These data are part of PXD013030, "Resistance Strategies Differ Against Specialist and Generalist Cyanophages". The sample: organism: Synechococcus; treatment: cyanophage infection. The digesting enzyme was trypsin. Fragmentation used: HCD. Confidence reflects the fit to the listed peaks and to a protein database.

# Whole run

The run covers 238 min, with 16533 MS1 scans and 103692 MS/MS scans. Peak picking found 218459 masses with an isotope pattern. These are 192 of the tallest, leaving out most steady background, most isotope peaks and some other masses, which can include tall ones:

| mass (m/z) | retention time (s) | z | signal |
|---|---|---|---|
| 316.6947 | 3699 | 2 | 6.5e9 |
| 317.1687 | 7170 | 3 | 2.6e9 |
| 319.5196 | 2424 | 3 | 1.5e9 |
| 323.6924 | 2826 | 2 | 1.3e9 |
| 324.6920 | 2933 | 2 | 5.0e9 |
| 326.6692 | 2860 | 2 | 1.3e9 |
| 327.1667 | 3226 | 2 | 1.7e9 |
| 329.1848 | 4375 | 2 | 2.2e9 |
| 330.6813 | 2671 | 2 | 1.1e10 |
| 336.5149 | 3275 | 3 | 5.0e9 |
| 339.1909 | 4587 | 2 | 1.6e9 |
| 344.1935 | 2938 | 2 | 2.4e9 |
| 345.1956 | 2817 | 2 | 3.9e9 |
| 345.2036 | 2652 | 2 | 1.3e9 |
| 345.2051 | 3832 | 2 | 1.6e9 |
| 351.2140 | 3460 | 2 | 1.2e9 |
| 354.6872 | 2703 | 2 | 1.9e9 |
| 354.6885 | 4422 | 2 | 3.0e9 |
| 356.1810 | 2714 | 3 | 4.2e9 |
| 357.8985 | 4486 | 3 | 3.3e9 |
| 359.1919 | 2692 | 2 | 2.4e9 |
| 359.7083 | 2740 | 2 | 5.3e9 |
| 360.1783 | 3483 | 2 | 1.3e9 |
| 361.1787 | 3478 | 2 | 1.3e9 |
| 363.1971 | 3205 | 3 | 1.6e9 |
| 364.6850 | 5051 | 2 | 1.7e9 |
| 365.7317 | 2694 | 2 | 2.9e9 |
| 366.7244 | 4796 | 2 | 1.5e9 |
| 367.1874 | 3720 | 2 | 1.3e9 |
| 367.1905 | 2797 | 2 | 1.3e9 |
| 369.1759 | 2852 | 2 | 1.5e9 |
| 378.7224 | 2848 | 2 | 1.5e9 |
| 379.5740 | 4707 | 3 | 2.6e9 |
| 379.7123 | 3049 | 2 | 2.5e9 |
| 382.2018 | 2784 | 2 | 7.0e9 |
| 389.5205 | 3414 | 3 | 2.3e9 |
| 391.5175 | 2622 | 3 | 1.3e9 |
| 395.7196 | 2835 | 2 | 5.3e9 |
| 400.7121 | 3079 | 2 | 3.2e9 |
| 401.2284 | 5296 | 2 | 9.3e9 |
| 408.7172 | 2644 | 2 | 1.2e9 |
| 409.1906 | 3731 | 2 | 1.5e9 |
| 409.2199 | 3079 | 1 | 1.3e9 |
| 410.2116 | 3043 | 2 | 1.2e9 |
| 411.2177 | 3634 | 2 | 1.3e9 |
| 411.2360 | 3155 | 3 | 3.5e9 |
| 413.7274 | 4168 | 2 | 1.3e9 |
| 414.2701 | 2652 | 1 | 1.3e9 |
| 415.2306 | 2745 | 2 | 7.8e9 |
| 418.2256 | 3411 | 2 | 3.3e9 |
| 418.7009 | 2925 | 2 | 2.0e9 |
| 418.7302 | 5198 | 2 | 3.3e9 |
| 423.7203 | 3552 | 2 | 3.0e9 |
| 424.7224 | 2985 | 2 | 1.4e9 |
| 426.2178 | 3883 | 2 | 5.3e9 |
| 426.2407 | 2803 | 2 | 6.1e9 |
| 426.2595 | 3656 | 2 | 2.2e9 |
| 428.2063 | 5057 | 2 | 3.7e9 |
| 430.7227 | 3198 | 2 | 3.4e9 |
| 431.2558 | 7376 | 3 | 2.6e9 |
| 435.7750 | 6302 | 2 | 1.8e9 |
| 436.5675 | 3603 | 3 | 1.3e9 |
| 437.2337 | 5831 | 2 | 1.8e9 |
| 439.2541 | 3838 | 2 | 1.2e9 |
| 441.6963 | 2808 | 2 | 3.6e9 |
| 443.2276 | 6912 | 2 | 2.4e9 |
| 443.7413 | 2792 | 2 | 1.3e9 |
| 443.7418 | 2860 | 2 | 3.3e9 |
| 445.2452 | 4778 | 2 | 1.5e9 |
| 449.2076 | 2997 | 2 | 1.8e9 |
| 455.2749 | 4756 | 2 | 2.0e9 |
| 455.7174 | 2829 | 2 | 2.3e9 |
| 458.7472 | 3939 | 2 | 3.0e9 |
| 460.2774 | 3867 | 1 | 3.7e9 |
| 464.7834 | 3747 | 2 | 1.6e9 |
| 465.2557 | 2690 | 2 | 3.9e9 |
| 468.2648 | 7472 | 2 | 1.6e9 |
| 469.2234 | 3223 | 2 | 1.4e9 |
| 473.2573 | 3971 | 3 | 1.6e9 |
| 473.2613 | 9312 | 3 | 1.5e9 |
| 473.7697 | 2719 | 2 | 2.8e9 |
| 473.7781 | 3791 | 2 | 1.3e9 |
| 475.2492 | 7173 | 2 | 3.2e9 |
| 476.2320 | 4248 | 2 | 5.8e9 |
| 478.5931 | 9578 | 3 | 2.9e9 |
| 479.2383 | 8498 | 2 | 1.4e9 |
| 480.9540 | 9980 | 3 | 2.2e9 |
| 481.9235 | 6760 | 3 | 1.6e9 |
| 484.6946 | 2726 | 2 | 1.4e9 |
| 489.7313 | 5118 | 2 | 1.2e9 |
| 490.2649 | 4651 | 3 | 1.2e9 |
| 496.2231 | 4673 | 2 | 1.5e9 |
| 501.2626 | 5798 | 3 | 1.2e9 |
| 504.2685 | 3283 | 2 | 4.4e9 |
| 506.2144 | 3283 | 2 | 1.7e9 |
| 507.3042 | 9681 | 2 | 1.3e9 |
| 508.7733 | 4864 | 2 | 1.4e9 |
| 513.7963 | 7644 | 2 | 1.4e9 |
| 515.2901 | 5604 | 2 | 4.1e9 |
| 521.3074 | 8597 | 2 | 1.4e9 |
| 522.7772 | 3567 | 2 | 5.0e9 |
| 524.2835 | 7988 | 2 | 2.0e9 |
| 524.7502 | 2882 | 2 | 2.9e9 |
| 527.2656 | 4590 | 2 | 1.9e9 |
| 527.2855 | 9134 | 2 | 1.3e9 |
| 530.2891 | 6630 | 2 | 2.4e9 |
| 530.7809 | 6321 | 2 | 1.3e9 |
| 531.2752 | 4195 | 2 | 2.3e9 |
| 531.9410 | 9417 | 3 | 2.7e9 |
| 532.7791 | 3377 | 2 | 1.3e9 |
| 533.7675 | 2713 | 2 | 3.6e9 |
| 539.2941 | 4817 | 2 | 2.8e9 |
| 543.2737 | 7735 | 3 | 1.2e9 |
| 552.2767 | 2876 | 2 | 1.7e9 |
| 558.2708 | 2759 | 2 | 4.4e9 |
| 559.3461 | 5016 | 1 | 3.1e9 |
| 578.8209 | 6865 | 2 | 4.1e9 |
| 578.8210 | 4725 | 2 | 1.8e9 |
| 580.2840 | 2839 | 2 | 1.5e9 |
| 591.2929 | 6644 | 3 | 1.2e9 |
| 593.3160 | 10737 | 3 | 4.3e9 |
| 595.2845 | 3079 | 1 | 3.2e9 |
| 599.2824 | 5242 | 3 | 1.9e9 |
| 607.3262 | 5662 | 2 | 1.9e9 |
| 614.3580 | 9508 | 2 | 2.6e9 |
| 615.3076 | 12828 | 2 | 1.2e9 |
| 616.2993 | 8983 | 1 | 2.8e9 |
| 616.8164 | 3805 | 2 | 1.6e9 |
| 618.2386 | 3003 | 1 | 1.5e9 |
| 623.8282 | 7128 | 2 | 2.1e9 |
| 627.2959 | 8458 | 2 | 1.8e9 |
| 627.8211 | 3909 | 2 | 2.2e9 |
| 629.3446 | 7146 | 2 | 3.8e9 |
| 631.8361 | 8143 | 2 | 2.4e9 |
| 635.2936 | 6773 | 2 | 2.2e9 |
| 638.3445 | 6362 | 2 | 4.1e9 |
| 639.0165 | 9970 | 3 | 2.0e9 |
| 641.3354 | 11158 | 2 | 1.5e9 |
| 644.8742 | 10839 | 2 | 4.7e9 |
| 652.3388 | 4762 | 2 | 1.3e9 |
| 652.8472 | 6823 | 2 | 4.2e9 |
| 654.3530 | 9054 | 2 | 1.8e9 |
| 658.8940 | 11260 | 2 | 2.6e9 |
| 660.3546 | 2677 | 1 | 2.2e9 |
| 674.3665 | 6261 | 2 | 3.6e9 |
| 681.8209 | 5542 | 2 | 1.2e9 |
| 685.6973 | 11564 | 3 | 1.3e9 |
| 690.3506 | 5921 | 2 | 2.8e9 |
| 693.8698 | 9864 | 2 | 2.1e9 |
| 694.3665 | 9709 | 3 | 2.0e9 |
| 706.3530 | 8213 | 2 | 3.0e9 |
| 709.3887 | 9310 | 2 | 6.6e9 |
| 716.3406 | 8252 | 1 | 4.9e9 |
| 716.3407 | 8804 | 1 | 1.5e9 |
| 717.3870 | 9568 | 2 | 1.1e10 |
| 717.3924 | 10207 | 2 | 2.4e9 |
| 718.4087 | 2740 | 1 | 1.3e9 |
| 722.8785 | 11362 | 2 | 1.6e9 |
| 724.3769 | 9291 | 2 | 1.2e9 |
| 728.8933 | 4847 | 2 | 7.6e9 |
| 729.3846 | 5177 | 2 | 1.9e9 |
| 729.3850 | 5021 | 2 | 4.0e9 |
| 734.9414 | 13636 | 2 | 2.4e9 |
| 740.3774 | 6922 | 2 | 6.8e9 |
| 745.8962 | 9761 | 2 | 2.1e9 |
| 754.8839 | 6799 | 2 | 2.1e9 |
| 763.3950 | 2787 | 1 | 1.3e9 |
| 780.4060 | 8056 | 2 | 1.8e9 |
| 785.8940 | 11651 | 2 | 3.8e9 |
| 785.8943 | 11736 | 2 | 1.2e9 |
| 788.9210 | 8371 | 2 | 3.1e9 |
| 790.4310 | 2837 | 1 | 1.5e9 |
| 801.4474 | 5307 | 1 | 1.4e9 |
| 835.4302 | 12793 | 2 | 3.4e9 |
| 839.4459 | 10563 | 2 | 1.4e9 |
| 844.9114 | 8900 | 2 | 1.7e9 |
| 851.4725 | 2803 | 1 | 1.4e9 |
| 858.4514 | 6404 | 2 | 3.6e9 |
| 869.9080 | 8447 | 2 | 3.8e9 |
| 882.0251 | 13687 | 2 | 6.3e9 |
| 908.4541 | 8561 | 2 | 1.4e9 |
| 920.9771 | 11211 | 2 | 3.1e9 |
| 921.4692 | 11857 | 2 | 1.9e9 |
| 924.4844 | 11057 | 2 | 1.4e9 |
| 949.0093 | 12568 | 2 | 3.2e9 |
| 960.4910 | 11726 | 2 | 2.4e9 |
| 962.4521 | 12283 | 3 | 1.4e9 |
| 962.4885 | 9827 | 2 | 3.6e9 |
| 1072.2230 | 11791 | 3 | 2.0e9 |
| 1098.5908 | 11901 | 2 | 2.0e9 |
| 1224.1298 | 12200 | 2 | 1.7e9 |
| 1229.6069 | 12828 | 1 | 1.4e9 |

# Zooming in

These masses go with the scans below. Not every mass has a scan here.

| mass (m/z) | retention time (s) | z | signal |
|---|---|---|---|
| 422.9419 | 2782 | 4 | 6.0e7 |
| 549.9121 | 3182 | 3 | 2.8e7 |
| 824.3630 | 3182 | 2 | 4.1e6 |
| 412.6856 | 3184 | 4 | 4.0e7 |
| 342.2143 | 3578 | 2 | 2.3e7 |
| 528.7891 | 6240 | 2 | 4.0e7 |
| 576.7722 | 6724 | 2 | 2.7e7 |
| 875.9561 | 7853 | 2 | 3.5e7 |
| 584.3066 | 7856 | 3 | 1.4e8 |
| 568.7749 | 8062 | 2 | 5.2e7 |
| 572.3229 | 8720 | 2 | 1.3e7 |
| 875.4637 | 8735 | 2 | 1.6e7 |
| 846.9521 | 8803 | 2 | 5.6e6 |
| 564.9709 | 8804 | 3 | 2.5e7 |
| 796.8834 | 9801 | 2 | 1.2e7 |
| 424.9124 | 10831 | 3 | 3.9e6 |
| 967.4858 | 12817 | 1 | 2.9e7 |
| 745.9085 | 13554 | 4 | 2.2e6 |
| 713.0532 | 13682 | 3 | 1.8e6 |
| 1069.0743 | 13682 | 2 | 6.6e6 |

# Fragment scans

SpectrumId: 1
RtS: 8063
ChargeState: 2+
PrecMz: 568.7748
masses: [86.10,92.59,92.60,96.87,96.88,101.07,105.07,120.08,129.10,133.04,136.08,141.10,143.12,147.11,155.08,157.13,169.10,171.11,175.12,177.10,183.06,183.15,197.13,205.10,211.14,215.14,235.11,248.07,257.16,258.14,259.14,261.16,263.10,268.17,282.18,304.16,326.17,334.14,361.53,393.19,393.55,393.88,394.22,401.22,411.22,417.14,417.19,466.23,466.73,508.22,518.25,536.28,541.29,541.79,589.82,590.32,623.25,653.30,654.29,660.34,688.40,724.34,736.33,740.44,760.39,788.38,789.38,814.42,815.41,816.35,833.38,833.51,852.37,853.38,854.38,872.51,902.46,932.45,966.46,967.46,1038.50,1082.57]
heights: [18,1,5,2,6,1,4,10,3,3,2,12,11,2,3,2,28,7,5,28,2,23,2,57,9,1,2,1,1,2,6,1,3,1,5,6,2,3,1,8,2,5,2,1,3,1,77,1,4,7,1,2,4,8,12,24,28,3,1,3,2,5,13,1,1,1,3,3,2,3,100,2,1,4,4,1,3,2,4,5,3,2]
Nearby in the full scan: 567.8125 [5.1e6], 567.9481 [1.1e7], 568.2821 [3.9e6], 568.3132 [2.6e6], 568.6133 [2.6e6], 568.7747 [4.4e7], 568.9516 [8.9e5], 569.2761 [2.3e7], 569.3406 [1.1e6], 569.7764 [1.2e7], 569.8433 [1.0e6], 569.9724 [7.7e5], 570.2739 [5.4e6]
ID: GFVPIDDSMR
Posterior probability: 99%
Fragment assignments:
y7 833.38
y7(2+) 417.19
b2 205.10
y5 623.25
a2 177.10
int PI-28 183.15
immonium L/I 86.10
y6 736.33
immonium F 120.08
int PI 211.14
y3 393.19
y4 508.22
b3 304.16
y1 175.12
y8(2+) 466.73
y7-17 816.35
int PID 326.17
y8 932.45
int VP 197.13
b4 401.22

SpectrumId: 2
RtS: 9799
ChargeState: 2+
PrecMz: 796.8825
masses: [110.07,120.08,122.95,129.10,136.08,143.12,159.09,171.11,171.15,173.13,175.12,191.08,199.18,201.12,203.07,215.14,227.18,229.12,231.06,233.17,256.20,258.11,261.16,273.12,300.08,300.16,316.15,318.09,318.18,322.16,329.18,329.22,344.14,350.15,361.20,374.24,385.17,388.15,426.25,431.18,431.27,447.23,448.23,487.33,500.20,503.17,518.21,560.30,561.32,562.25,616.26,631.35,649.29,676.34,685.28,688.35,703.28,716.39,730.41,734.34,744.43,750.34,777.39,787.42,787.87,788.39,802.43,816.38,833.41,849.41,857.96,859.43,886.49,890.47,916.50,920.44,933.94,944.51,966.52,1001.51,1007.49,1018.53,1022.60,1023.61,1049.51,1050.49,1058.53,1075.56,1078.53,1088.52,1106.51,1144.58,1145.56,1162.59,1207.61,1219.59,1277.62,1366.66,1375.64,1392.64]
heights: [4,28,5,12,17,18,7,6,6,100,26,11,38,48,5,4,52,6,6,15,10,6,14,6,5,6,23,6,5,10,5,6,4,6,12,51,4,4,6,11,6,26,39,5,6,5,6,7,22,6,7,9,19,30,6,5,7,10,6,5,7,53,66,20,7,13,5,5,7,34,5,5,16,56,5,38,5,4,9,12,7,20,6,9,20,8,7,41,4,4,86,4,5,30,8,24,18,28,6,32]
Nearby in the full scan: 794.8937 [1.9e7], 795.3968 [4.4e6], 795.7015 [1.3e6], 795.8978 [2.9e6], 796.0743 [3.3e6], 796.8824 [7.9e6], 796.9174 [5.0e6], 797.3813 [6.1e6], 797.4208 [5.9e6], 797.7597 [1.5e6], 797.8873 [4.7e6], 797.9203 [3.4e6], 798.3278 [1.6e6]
ID: SLDDSGQLTDLSWR
Posterior probability: 99%
Fragment assignments:
a2 173.13
y6 777.39
y7 890.47
b2 201.12
y9 1075.56
y3 448.23
y12 1392.64
y10 1162.59
y5 676.34
y1 175.12
b3 316.15
y4 561.32
y8 1018.53
y11 1277.62
y2 361.20
y8-17 1001.51
b4 431.18
p-18(2+) 787.87
immonium W 159.09
y9-17 1058.53
int DDS 318.09
int LD 229.12
int SGQ 273.12
int DD 231.06
b5 518.21
b7-18 685.28
b5-18 500.20
int DS 203.07
y10-17 1145.56
b8 816.38
int DDS-18 300.08
int LDD 344.14
int DSGQ 388.15
y10-18 1144.58
int LT 215.14
Likely also present: IIFLGEAVTSDSANR [z=2] - b2 227.18, b3 374.24, y4 447.23, b4 487.33, y5 562.25, y6 649.29, b7 744.43, y7 750.34, y8 849.41, y9 920.44, y11 1106.51, y12 1219.59, y13 1366.66

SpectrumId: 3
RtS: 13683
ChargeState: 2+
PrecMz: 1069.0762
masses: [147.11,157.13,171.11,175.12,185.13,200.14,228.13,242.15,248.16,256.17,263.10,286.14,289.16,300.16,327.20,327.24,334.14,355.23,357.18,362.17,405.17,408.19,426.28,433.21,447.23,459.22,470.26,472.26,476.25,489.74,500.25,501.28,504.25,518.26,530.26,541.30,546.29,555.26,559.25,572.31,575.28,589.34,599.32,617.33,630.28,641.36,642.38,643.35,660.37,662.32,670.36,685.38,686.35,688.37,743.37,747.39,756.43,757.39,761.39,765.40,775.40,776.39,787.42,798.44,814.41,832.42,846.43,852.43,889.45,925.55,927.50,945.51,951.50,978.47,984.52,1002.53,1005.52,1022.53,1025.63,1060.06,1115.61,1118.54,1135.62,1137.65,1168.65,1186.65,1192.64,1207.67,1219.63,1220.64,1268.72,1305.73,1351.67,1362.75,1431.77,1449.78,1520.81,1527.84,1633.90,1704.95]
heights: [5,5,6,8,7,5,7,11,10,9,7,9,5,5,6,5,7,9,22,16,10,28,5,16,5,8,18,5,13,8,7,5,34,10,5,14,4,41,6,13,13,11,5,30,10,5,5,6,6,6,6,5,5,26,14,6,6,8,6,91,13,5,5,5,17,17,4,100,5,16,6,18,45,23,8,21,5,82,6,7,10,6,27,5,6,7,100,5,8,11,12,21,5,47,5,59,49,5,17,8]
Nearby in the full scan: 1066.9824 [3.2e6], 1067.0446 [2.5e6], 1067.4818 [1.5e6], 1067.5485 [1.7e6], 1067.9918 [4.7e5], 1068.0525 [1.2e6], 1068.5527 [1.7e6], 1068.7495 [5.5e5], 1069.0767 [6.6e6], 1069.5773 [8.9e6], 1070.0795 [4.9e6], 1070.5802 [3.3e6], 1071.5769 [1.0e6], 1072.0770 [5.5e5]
ID: FDVAALASGLGIAVSPIFC[Carbamidomethyl]TK
Posterior probability: 99%
Fragment assignments:
y11 1192.64
y7 852.43
y6 765.40
y9 1022.53
y14 1449.78
y15 1520.81
y13 1362.75
y8 951.50
y4 555.26
b5 504.25
b6 617.33
y3 408.19
y10 1135.62
b7 688.37
int DVAA 357.18
b11 1002.53
y12 1305.73
b10 945.51
b9 832.42
b9-18 814.41
y16 1633.90
b4 433.21
b3 362.17
a5 476.25
b8 775.40
a6 589.34
int VAA 242.15
b12 1115.61
y2 248.16
int AAL 256.17
int DVA 286.14
int VAAL 355.23
b11-18 984.52
b8-18 757.39
b2 263.10
p-18(2+) 1060.06
b13 1186.65
int AL 185.13
int GLG 228.13
int AALA 327.20
int VA 171.11
a7 660.37
y6-18 747.39
b13-18 1168.65
b10-18 927.50
y1 147.11
b6-18 599.32
y14-18 1431.77
y9-17 1005.52
int AL-28 157.13

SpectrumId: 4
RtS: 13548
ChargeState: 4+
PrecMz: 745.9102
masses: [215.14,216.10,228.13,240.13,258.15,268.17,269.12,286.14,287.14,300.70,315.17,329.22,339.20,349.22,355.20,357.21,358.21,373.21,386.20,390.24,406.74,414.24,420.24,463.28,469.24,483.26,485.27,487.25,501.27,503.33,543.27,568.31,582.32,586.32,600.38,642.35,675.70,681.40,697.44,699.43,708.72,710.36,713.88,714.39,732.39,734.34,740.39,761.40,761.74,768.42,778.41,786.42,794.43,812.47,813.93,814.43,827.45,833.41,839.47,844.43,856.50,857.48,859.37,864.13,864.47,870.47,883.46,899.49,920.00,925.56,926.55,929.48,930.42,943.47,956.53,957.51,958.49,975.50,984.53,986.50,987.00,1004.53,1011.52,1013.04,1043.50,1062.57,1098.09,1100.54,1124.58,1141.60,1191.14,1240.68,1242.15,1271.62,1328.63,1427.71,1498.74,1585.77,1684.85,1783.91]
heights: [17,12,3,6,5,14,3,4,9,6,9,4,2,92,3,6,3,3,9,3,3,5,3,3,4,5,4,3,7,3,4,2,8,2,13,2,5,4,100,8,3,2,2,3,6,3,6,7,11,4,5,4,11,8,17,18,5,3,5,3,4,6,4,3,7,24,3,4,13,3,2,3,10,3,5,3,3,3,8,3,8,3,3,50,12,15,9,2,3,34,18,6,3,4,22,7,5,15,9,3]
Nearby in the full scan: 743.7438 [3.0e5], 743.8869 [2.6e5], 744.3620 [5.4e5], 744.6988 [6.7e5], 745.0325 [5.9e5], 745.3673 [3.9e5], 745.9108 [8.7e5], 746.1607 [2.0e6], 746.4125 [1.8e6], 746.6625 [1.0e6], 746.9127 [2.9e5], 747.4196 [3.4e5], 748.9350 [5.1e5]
ID: LTASQVVSAVGEVLAERDTEIDPPLSKR
Posterior probability: 90%
Fragment assignments:
y6 697.44
y6(2+) 349.22
y18(2+) 1013.04
y21(2+) 1141.60
y15(2+) 870.47
y22(2+) 1191.14
y14(2+) 13C 814.43
b2 215.14
y14(2+) 813.93
y19(2+) 1062.57
b3-18 268.17
y16(2+) 920.00
y5 600.38
int SQ 216.10
y21(3+) 13C 761.74
y22(3+) 794.43
int ASQ 287.14
int ASQV 386.20
int SQV 315.17
y20(2+) 1098.09
y17(2+) 984.53
y7 812.47
b6-18 582.32
b5 501.27
y21(3+) 761.40
y5(2+) 300.70
int VSA-18 240.13
int VVSA 357.21
b9 857.48
y20(3+) 732.39
y23(2+) 1240.68
b9-18 839.47
y23(3+) 827.45
int SQVV 414.24
b5-18 483.26
int VSA 258.15
y13(2+) 778.41
y18(3+) 675.70
int VGE 286.14
int LSK 329.22
b8-18 768.42
b7-18 681.40
b4 373.21
int QV 228.13
int ASQ-18 269.12
b4-18 355.20
y19(3+) 708.72
y7(2+) 406.74
b12-18 1124.58
y18-17(2+) 1004.53
y4 503.33
y8(2+) 463.28
y12(2+) 713.88

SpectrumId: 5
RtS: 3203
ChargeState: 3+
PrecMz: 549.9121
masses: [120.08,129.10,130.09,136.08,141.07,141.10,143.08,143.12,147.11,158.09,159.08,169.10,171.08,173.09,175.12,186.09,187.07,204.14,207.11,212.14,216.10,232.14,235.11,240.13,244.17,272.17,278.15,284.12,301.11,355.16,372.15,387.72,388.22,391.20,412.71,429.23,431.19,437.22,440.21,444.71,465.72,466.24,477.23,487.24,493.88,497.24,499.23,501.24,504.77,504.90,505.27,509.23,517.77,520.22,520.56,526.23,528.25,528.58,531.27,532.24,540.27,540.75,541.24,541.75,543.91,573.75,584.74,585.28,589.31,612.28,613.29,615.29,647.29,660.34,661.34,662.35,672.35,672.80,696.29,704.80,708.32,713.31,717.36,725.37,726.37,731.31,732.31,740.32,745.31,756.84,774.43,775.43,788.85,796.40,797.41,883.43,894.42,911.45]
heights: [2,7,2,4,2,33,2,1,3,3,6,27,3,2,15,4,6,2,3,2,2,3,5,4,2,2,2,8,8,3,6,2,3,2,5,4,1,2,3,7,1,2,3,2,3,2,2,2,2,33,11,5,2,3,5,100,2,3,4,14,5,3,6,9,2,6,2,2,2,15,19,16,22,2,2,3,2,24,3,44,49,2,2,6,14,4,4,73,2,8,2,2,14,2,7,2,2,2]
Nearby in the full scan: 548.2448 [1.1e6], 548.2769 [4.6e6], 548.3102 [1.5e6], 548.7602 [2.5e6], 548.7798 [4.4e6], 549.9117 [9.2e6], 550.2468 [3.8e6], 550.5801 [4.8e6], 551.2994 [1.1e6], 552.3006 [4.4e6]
ID: APADFEEM[Oxidation]RGHSER
Posterior probability: 99%
Fragment assignments:
y13(3+) 526.23
y12(2+) 740.32
y12-64(2+) 708.32
y11(2+) 704.80
a2 141.10
b2 169.10
y11-64(2+) 672.80
y10(2+) 647.29
y10-64(2+) 615.29
y1 175.12
y13(2+) 788.85
y9-64(2+) 541.75
y13-64(2+) 756.84
int PAD 284.12
y7(2+) 444.71
y9(2+) 573.75
y8(2+) 509.23
y7-64(2+) 412.71
b3 240.13
y12-18(2+) 731.31
b4 355.16
p-64(3+) 528.58
y1-17 158.09
y12(3+) 493.88
y11-17(2+) 696.29
y8-64(2+) 477.23
immonium F 120.08
p-18(3+) 543.91
y4 528.25
y5 585.28
a3 212.14
y3 391.20
int PADF 431.19

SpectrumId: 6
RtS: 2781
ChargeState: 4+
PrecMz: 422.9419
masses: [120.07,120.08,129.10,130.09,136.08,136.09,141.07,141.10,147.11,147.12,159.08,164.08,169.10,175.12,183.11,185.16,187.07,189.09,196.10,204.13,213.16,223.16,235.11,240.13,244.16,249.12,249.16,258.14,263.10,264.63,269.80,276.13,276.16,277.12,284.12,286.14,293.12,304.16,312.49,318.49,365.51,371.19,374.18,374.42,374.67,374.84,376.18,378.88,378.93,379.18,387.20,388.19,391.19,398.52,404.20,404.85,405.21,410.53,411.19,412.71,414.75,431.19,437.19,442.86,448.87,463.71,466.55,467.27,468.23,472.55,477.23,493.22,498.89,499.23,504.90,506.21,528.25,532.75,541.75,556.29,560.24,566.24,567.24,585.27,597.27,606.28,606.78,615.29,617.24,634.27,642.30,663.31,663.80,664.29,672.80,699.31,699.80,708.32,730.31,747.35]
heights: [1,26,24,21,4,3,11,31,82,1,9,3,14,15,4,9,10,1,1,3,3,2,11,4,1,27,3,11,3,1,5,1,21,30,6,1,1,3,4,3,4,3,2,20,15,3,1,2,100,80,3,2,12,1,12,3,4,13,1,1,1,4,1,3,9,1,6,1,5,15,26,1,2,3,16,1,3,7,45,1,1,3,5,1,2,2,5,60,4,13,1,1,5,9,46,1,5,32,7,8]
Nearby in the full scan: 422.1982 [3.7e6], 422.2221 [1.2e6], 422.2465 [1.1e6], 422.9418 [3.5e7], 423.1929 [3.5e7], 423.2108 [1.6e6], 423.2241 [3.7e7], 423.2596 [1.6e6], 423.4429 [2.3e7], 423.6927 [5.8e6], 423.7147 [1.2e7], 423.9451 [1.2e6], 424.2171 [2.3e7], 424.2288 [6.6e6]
ID: no peptide assigned

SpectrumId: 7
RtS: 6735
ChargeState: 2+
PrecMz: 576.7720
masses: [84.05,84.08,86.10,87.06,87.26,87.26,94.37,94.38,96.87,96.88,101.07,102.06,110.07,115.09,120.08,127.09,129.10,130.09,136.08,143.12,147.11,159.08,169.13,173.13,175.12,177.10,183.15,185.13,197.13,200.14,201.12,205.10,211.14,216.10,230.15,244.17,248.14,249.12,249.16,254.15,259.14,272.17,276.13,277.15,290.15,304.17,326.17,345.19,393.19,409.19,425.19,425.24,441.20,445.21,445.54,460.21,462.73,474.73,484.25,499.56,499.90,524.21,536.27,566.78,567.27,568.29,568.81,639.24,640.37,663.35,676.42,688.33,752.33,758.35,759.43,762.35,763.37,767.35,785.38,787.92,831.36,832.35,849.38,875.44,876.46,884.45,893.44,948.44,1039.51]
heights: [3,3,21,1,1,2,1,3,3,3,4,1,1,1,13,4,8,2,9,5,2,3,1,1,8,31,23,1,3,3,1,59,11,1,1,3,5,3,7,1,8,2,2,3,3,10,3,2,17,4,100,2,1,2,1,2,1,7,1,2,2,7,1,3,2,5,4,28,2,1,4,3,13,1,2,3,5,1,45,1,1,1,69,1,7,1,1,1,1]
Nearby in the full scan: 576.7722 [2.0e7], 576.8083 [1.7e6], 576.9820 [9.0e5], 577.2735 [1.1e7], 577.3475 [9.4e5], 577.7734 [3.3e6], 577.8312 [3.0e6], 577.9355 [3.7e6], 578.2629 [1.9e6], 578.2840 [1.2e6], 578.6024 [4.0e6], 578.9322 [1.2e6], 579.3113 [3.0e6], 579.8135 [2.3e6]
Against scan 1, this peptide measures about 15.99 Da heavier. Shared peaks include scan 1's b2, b3 and y1. Moved by the same mass: that scan's y3 to 409.19, y4 to 524.21, y5 to 639.24, y6 to 752.33, y7 to 849.38.
ID: GFVPIDDSM[Oxidation]R
Posterior probability: 99%
Fragment assignments:
y7(2+) 425.19
y7 849.38
b2 205.10
y7-64 785.38
a2 177.10
y5 639.24
int PI-28 183.15
immonium L/I 86.10
y7-64(2+) 393.19
immonium F 120.08
y6 752.33
int PI 211.14
b3 304.17
y1 175.12
y8(2+) 474.73
y4 524.21
y3 409.19
int VP 197.13
y6-64 688.33
int PID 326.17
y4-64 460.21
int VPID 425.24
y3-64 345.19
int PIDD 441.20
y7-18 831.36
y8 948.44
y8-64 884.45
int VP-28 169.13
y7-17 832.35

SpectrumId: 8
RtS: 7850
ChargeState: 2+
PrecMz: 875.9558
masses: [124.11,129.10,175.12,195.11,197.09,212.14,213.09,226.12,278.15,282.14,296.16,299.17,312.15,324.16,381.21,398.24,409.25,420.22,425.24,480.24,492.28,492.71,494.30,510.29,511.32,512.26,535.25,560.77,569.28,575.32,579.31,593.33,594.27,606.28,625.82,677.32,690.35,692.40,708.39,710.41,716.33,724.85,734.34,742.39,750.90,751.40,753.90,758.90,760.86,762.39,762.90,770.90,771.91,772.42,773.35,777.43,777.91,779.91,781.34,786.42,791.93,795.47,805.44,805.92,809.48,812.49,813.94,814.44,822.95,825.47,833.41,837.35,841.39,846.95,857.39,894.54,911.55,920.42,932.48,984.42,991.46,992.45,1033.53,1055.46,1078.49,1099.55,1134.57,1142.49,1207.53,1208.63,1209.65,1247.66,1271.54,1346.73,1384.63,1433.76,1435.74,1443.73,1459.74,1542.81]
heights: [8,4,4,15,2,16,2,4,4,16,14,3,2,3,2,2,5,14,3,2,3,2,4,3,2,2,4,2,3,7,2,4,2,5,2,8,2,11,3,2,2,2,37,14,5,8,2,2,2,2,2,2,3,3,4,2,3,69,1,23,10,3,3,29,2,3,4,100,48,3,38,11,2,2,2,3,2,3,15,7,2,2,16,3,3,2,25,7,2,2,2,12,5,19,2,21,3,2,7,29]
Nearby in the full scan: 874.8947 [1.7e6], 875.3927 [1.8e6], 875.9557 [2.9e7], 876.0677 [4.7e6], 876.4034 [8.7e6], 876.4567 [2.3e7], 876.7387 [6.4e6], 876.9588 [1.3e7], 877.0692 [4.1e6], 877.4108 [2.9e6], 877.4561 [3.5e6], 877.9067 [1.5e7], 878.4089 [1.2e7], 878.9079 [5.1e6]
ID: [Acetyl]-M[Oxidation]KSVITTVVGAADSASR
Posterior probability: 99%
Fragment assignments:
y9 833.41
y8 734.34
y12 1134.57
y15 1433.76
y14 1346.73
y11 1033.53
y10 932.48
y4 420.22
y13 1247.66
y7 677.32
y6 606.28
y5 535.25
y1 175.12
int VGAA 299.17
y8-18 716.33

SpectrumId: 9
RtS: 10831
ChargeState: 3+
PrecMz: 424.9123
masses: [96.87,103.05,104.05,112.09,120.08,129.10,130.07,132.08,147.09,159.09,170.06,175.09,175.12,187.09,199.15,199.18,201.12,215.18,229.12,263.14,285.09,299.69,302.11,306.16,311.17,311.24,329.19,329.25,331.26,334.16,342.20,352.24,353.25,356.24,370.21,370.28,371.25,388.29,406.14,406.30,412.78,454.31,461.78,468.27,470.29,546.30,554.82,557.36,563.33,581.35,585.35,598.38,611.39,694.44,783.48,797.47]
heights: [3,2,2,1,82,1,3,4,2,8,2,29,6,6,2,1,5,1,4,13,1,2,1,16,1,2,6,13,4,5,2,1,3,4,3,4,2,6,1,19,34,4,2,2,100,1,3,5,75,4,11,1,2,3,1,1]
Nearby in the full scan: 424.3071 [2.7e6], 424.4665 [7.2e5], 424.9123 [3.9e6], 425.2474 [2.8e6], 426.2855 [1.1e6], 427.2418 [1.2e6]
ID: FWDLLLRPGR
Posterior probability: 99%
Fragment assignments:
y8(2+) 470.29
immonium F 120.08
y9(2+) 563.33
y7(2+) 412.78
a2 306.16
immonium W 159.09
y1 175.12
y3 329.19
b2 334.16
int DL-28 201.12
y6(2+) 356.24
y5-17 581.35
int DL 229.12
y6-17 694.44
y9-17(2+) 554.82
y4-17 468.27
y5(2+) 299.69
y8-17(2+) 461.78
int DLL 342.20
immonium R-17 112.09
int WD 302.11
y5 598.38

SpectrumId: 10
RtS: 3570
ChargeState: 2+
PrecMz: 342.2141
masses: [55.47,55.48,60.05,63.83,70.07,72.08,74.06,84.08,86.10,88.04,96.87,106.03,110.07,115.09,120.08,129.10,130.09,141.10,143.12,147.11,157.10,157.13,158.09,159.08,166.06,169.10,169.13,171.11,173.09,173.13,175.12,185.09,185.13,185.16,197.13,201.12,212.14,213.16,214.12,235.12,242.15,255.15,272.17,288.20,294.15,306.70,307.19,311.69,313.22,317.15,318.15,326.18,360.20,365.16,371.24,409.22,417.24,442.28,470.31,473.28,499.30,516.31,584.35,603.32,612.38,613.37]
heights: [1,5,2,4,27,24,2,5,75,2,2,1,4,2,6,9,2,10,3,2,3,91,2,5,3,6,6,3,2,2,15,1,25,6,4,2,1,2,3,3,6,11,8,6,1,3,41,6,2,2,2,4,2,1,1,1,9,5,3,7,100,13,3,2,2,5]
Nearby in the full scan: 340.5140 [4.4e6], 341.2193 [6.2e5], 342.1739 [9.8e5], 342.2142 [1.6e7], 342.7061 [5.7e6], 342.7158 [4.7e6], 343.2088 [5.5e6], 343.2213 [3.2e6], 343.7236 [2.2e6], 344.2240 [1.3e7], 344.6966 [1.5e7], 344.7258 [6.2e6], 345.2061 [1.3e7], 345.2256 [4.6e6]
ID: ALGVAPR
Posterior probability: 90%
Fragment assignments:
y5 499.30
a2 157.13
immonium L/I 86.10
immonium P 70.07
b2 185.13
immonium V 72.08
y1 175.12
y2-17 255.15
int AP-28 141.10
int GV-28 129.10
y2 272.17
b3 242.15
int AP 169.10
y4 442.28
y3-17 326.18
y6(2+) 306.70
int LG-28 143.12
int GV 157.10
int LG 171.11
y1-17 158.09
y6 612.38

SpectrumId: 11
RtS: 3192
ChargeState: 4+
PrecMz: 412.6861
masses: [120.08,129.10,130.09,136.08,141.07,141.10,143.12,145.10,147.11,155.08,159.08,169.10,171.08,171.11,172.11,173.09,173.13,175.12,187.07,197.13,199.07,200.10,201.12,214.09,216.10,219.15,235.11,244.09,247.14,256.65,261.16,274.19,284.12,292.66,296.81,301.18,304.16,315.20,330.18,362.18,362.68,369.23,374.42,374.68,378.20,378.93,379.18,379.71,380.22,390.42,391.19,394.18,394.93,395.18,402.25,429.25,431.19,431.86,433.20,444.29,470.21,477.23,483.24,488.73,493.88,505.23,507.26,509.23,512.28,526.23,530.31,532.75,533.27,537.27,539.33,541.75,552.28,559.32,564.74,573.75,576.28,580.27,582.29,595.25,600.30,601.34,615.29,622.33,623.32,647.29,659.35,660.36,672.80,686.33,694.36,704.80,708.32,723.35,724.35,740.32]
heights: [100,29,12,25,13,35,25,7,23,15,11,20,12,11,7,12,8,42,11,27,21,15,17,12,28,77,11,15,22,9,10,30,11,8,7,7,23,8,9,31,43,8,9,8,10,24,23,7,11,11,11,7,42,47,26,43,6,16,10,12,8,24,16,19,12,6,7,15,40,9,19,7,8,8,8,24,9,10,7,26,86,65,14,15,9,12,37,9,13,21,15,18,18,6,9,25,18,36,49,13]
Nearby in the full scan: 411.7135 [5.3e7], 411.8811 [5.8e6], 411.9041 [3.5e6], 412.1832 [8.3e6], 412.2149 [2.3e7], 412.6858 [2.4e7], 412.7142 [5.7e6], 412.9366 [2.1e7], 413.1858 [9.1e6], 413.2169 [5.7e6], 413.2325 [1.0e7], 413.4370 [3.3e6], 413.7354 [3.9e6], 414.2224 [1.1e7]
The same neutral mass as scan 5, in a different charge state and at about the same time. Recurring here: scan 5's y3, y8(2+), y9(2+), y10(2+), y11(2+), y12(2+), y12(3+) and y13(3+).
ID: APADFEEM[Oxidation]RGHSER
Posterior probability: 99%
Fragment assignments:
immonium F 120.08
y6-17 724.35
y13(4+) 13C 395.18
y6-17(2+) 362.68
y1 175.12
y13(4+) 394.93
y10-64(2+) 615.29
a2 141.10
y9(2+) 573.75
y11(2+) 704.80
y9-64(2+) 541.75
y8-64(2+) 477.23
y2 304.16
y10(2+) 647.29
b2 169.10
y12-64(2+) 708.32
y11-64(2+) 672.80
y10(3+) 431.86
y8(2+) 509.23
y12(2+) 740.32
y12(3+) 493.88
y3 391.19
y13(3+) 526.23
y11(3+) 470.21
y7(3+) 296.81
y9-18(2+) 564.74
int PADF 431.19

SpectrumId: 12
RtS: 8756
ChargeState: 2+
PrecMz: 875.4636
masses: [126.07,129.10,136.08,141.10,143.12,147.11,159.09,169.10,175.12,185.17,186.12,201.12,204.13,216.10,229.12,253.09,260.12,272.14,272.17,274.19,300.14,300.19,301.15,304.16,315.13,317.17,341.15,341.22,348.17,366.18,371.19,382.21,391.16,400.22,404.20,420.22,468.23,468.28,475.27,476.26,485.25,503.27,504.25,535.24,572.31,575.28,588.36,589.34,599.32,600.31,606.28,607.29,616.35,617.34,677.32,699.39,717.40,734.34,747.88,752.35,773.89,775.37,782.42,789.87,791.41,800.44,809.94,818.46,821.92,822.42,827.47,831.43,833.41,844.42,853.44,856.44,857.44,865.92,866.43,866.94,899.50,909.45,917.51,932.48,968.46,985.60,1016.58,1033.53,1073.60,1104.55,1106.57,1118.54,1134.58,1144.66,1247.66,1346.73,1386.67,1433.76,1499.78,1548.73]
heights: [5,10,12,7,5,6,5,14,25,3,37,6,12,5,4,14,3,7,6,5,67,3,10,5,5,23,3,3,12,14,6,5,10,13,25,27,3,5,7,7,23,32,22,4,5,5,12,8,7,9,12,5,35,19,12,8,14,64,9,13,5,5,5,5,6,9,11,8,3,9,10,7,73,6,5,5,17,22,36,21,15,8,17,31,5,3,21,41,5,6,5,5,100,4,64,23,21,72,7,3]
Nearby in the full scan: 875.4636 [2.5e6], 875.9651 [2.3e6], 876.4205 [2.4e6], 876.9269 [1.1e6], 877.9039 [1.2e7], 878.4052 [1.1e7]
Relative to scan 8, this peptide measures about 0.98 Da lighter. Shared peaks include that scan's y8, y9, y10, y11, y12, y13, y14 and y15.
ID: MK[Carbamidomethyl]SVITTVVGAADSASR
Posterior probability: 70%
Lower-ranked matches: [Carbamidomethyl]-MKSVITTVVGAADSASR, probability 5%
The site of the modification is ambiguous.
Fragment assignments for the leading candidate:
y12 1134.58
y9 833.41
y15 1433.76
b2-17 300.14
y8 734.34
y13 1247.66
y11 1033.53
b5 616.35
b4 503.27
y10 932.48
y4 420.22
b3 404.20
y1 175.12
b2 317.17
y14 1346.73
b4-18 485.25
b9 1016.58
p-17(2+) 866.94
b8 917.51
b8-18 899.50
b6 717.40
y6 606.28
a5 588.36
y7 677.32
y16(2+) 809.94
b7-18 800.44
b6-18 699.39
b5-17 599.32
a4 475.27
int TV 201.12
b10 1073.60
int GAAD 315.13
y5 535.24
int SVI 300.19

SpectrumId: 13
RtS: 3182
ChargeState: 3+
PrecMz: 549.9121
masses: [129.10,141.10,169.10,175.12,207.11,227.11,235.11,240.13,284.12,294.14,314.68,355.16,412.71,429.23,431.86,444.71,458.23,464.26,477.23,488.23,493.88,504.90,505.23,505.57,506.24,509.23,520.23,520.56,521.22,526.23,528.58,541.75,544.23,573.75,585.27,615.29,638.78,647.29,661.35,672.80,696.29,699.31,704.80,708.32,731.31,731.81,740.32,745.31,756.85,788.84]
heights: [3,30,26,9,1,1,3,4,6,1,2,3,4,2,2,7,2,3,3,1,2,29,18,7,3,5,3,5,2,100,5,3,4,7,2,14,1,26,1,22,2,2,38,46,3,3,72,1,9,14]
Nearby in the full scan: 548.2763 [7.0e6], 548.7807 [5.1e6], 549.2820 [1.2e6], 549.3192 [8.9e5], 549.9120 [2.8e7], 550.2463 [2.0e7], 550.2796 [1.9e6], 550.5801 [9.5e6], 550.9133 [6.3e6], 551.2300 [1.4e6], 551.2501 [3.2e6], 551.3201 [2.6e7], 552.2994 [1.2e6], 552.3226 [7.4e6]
The same precursor as scan 5 and at about the same time. Shared peaks include that scan's y8(2+), y9(2+), y10(2+), y11(2+), y12(2+), y12(3+), y13(2+) and y13(3+).
ID: APADFEEM[Oxidation]RGHSER
Posterior probability: 99%
Fragment assignments:
y13(3+) 526.23
y12(2+) 740.32
y12-64(2+) 708.32
y11(2+) 704.80
a2 141.10
b2 169.10
y10(2+) 647.29
y11-64(2+) 672.80
y10-64(2+) 615.29
y13(2+) 788.84
y13-64(2+) 756.85
y1 175.12
y7(2+) 444.71
y9(2+) 573.75
int PAD 284.12
y8(2+) 509.23
p-64(3+) 528.58
y7-64(2+) 412.71
b3 240.13
p-17(3+) 544.23
y12-17(2+) 731.81
y8-64(2+) 477.23
y9-64(2+) 541.75
y12-18(2+) 731.31
b4 355.16
y5 585.27
y12(3+) 493.88
y11-17(2+) 696.29
y10-17(2+) 638.78

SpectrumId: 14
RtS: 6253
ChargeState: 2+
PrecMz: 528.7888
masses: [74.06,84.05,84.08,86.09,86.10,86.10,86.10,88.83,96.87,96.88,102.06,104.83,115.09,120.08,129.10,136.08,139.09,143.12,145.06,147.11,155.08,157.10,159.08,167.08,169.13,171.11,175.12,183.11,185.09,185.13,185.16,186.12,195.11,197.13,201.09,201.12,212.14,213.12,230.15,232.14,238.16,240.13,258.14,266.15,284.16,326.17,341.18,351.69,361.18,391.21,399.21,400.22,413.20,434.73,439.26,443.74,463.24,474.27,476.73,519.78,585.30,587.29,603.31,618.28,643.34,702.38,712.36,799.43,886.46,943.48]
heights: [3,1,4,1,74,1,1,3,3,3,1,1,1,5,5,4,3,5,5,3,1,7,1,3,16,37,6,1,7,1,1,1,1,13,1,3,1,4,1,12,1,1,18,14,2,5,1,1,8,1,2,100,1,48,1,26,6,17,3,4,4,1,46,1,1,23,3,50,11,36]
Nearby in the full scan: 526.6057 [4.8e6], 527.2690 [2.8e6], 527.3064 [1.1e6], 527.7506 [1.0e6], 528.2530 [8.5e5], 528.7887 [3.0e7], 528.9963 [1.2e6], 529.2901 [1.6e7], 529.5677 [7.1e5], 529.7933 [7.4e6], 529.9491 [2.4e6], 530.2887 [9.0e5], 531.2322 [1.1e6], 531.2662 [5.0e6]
ID: IGSPVELEGR
Posterior probability: 99%
Fragment assignments:
y7(2+) 400.22
immonium L/I 86.10
y7 799.43
y8-18(2+) 434.73
y5 603.31
b2 171.11
y9 943.48
y8(2+) 443.74
y6 702.38
b3 258.14
y4 474.27
int PV-28 169.13
int SPV-18 266.15
int PV 197.13
y2 232.14
y8 886.46
y3 361.18
int SP-28 157.10
int SP 185.09
y9-18(2+) 463.24
y1 175.12
a2 143.12
int PVE 326.17
int GS 145.06
y5-18 585.30
p-18(2+) 519.78
int SP-18 167.08
int SPV 284.16
a3 230.15
y7-18(2+) 391.21
int GSPV 341.18
int SPVE 413.20
immonium E 102.06
int PVEL 439.26
immonium E-18 84.05
y6(2+) 351.69
b3-18 240.13

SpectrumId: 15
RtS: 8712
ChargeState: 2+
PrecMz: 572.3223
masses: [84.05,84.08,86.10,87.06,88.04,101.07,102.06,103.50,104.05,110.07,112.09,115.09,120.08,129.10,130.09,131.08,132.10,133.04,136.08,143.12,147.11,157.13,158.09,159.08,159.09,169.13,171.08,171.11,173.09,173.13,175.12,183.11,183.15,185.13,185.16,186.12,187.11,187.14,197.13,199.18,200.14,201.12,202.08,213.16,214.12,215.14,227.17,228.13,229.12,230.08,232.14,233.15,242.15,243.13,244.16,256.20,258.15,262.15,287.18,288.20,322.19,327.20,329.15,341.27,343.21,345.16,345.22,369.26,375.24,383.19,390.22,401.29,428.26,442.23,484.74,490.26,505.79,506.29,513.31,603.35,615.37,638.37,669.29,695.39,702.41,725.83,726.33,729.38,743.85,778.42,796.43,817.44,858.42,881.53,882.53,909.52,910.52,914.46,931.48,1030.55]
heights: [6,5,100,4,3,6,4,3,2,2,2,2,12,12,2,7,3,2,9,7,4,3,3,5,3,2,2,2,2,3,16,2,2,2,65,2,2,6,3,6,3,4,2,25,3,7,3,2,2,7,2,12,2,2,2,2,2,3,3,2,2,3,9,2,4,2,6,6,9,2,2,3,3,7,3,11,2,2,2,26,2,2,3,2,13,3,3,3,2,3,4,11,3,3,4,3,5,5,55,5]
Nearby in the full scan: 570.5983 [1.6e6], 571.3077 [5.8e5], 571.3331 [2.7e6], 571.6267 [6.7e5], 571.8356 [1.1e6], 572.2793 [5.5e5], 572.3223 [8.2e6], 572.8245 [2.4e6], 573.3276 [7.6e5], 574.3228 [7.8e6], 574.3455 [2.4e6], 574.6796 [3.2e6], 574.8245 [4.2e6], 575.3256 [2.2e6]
ID: LVNDVLDLSR
Posterior probability: 99%
Fragment assignments:
immonium L/I 86.10
a2 185.16
y8 931.48
y5 603.35
b2 213.16
y1 175.12
y6 702.41
y7 817.44
y4 490.26
int VND 329.15
y3 375.24
b4 442.23
int ND 230.08
y8-17 914.46
y9 1030.55
int LS 201.12
immonium N 87.06
b3 327.20
y2 262.15
int VN 214.12
immonium D 88.04
y1-17 158.09
int LS-28 173.13
int LD 229.12
int VN-28 186.12
int LS-18 183.11
immonium R-17 112.09
int ND-28 202.08

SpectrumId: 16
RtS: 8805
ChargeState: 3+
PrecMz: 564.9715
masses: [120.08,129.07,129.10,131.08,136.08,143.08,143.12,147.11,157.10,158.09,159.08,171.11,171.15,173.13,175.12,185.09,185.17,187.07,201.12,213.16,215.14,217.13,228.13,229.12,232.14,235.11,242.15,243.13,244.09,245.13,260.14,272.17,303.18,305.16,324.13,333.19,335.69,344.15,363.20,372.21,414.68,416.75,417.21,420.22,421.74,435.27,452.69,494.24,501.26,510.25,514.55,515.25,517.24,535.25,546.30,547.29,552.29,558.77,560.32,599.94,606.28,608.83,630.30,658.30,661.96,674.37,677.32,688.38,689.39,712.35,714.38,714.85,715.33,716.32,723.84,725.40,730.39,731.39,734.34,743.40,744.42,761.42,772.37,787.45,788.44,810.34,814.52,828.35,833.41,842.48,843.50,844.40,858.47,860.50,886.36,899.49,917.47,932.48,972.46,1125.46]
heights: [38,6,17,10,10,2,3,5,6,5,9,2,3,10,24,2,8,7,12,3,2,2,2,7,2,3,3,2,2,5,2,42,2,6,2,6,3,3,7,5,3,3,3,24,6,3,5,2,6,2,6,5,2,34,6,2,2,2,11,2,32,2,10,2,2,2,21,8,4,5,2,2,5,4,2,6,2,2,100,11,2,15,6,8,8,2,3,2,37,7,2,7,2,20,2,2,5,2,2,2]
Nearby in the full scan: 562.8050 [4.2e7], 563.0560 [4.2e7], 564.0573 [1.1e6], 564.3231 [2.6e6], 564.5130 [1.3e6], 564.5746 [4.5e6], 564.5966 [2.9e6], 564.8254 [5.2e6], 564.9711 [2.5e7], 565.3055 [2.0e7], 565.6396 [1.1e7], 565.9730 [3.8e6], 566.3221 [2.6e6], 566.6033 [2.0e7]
Compared with scan 8, this peptide measures about 58.00 Da lighter. Recurring here: scan 8's y1, y4, y5, y6, y7, y8, y9 and y10.
ID: MKSVITTVVGAADSASR
Posterior probability: 98%
Fragment assignments:
y8 734.34
y9 833.41
y5 535.25
y6 606.28
y4 420.22
y1 175.12
y7 677.32
b8 860.50
int VG-28 129.10
b7 761.42
int TV 201.12
int TV-28 173.13
int SA-28 131.08
int SA 159.08
int VI-28 185.17
b8-18 842.48
int AD 187.07
int VG 157.10
int GA 129.07
y3 333.19
b8-18(2+) 421.74
y1-17 158.09
b7-18(2+) 372.21
int VI 213.16
y9(2+) 417.21
int AA 143.08
b2 260.14
int IT 215.14
int VGA 228.13
y5-18 517.24
y10 932.48

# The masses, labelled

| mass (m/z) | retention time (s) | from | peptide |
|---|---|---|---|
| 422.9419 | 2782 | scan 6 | no label |
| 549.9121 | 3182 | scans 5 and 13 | APADFEEM[Oxidation]RGHSER |
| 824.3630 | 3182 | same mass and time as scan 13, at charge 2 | APADFEEM[Oxidation]RGHSER |
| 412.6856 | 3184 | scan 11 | APADFEEM[Oxidation]RGHSER |
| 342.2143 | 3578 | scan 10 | ALGVAPR |
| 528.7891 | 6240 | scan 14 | IGSPVELEGR |
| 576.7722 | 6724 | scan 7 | GFVPIDDSM[Oxidation]R |
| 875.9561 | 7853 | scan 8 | [Acetyl]-M[Oxidation]KSVITTVVGAADSASR |
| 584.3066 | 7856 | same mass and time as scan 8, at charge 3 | [Acetyl]-M[Oxidation]KSVITTVVGAADSASR |
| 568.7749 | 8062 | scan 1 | GFVPIDDSMR |
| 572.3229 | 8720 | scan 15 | LVNDVLDLSR |
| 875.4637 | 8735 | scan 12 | MK[Carbamidomethyl]SVITTVVGAADSASR (uncertain) |
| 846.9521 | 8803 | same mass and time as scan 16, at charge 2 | MKSVITTVVGAADSASR |
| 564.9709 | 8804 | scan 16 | MKSVITTVVGAADSASR |
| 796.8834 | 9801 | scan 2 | SLDDSGQLTDLSWR |
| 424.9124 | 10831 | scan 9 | FWDLLLRPGR |
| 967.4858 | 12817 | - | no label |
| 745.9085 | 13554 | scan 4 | LTASQVVSAVGEVLAERDTEIDPPLSKR |
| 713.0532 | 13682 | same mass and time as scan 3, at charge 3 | FDVAALASGLGIAVSPIFC[Carbamidomethyl]TK |
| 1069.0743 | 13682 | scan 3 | FDVAALASGLGIAVSPIFC[Carbamidomethyl]TK |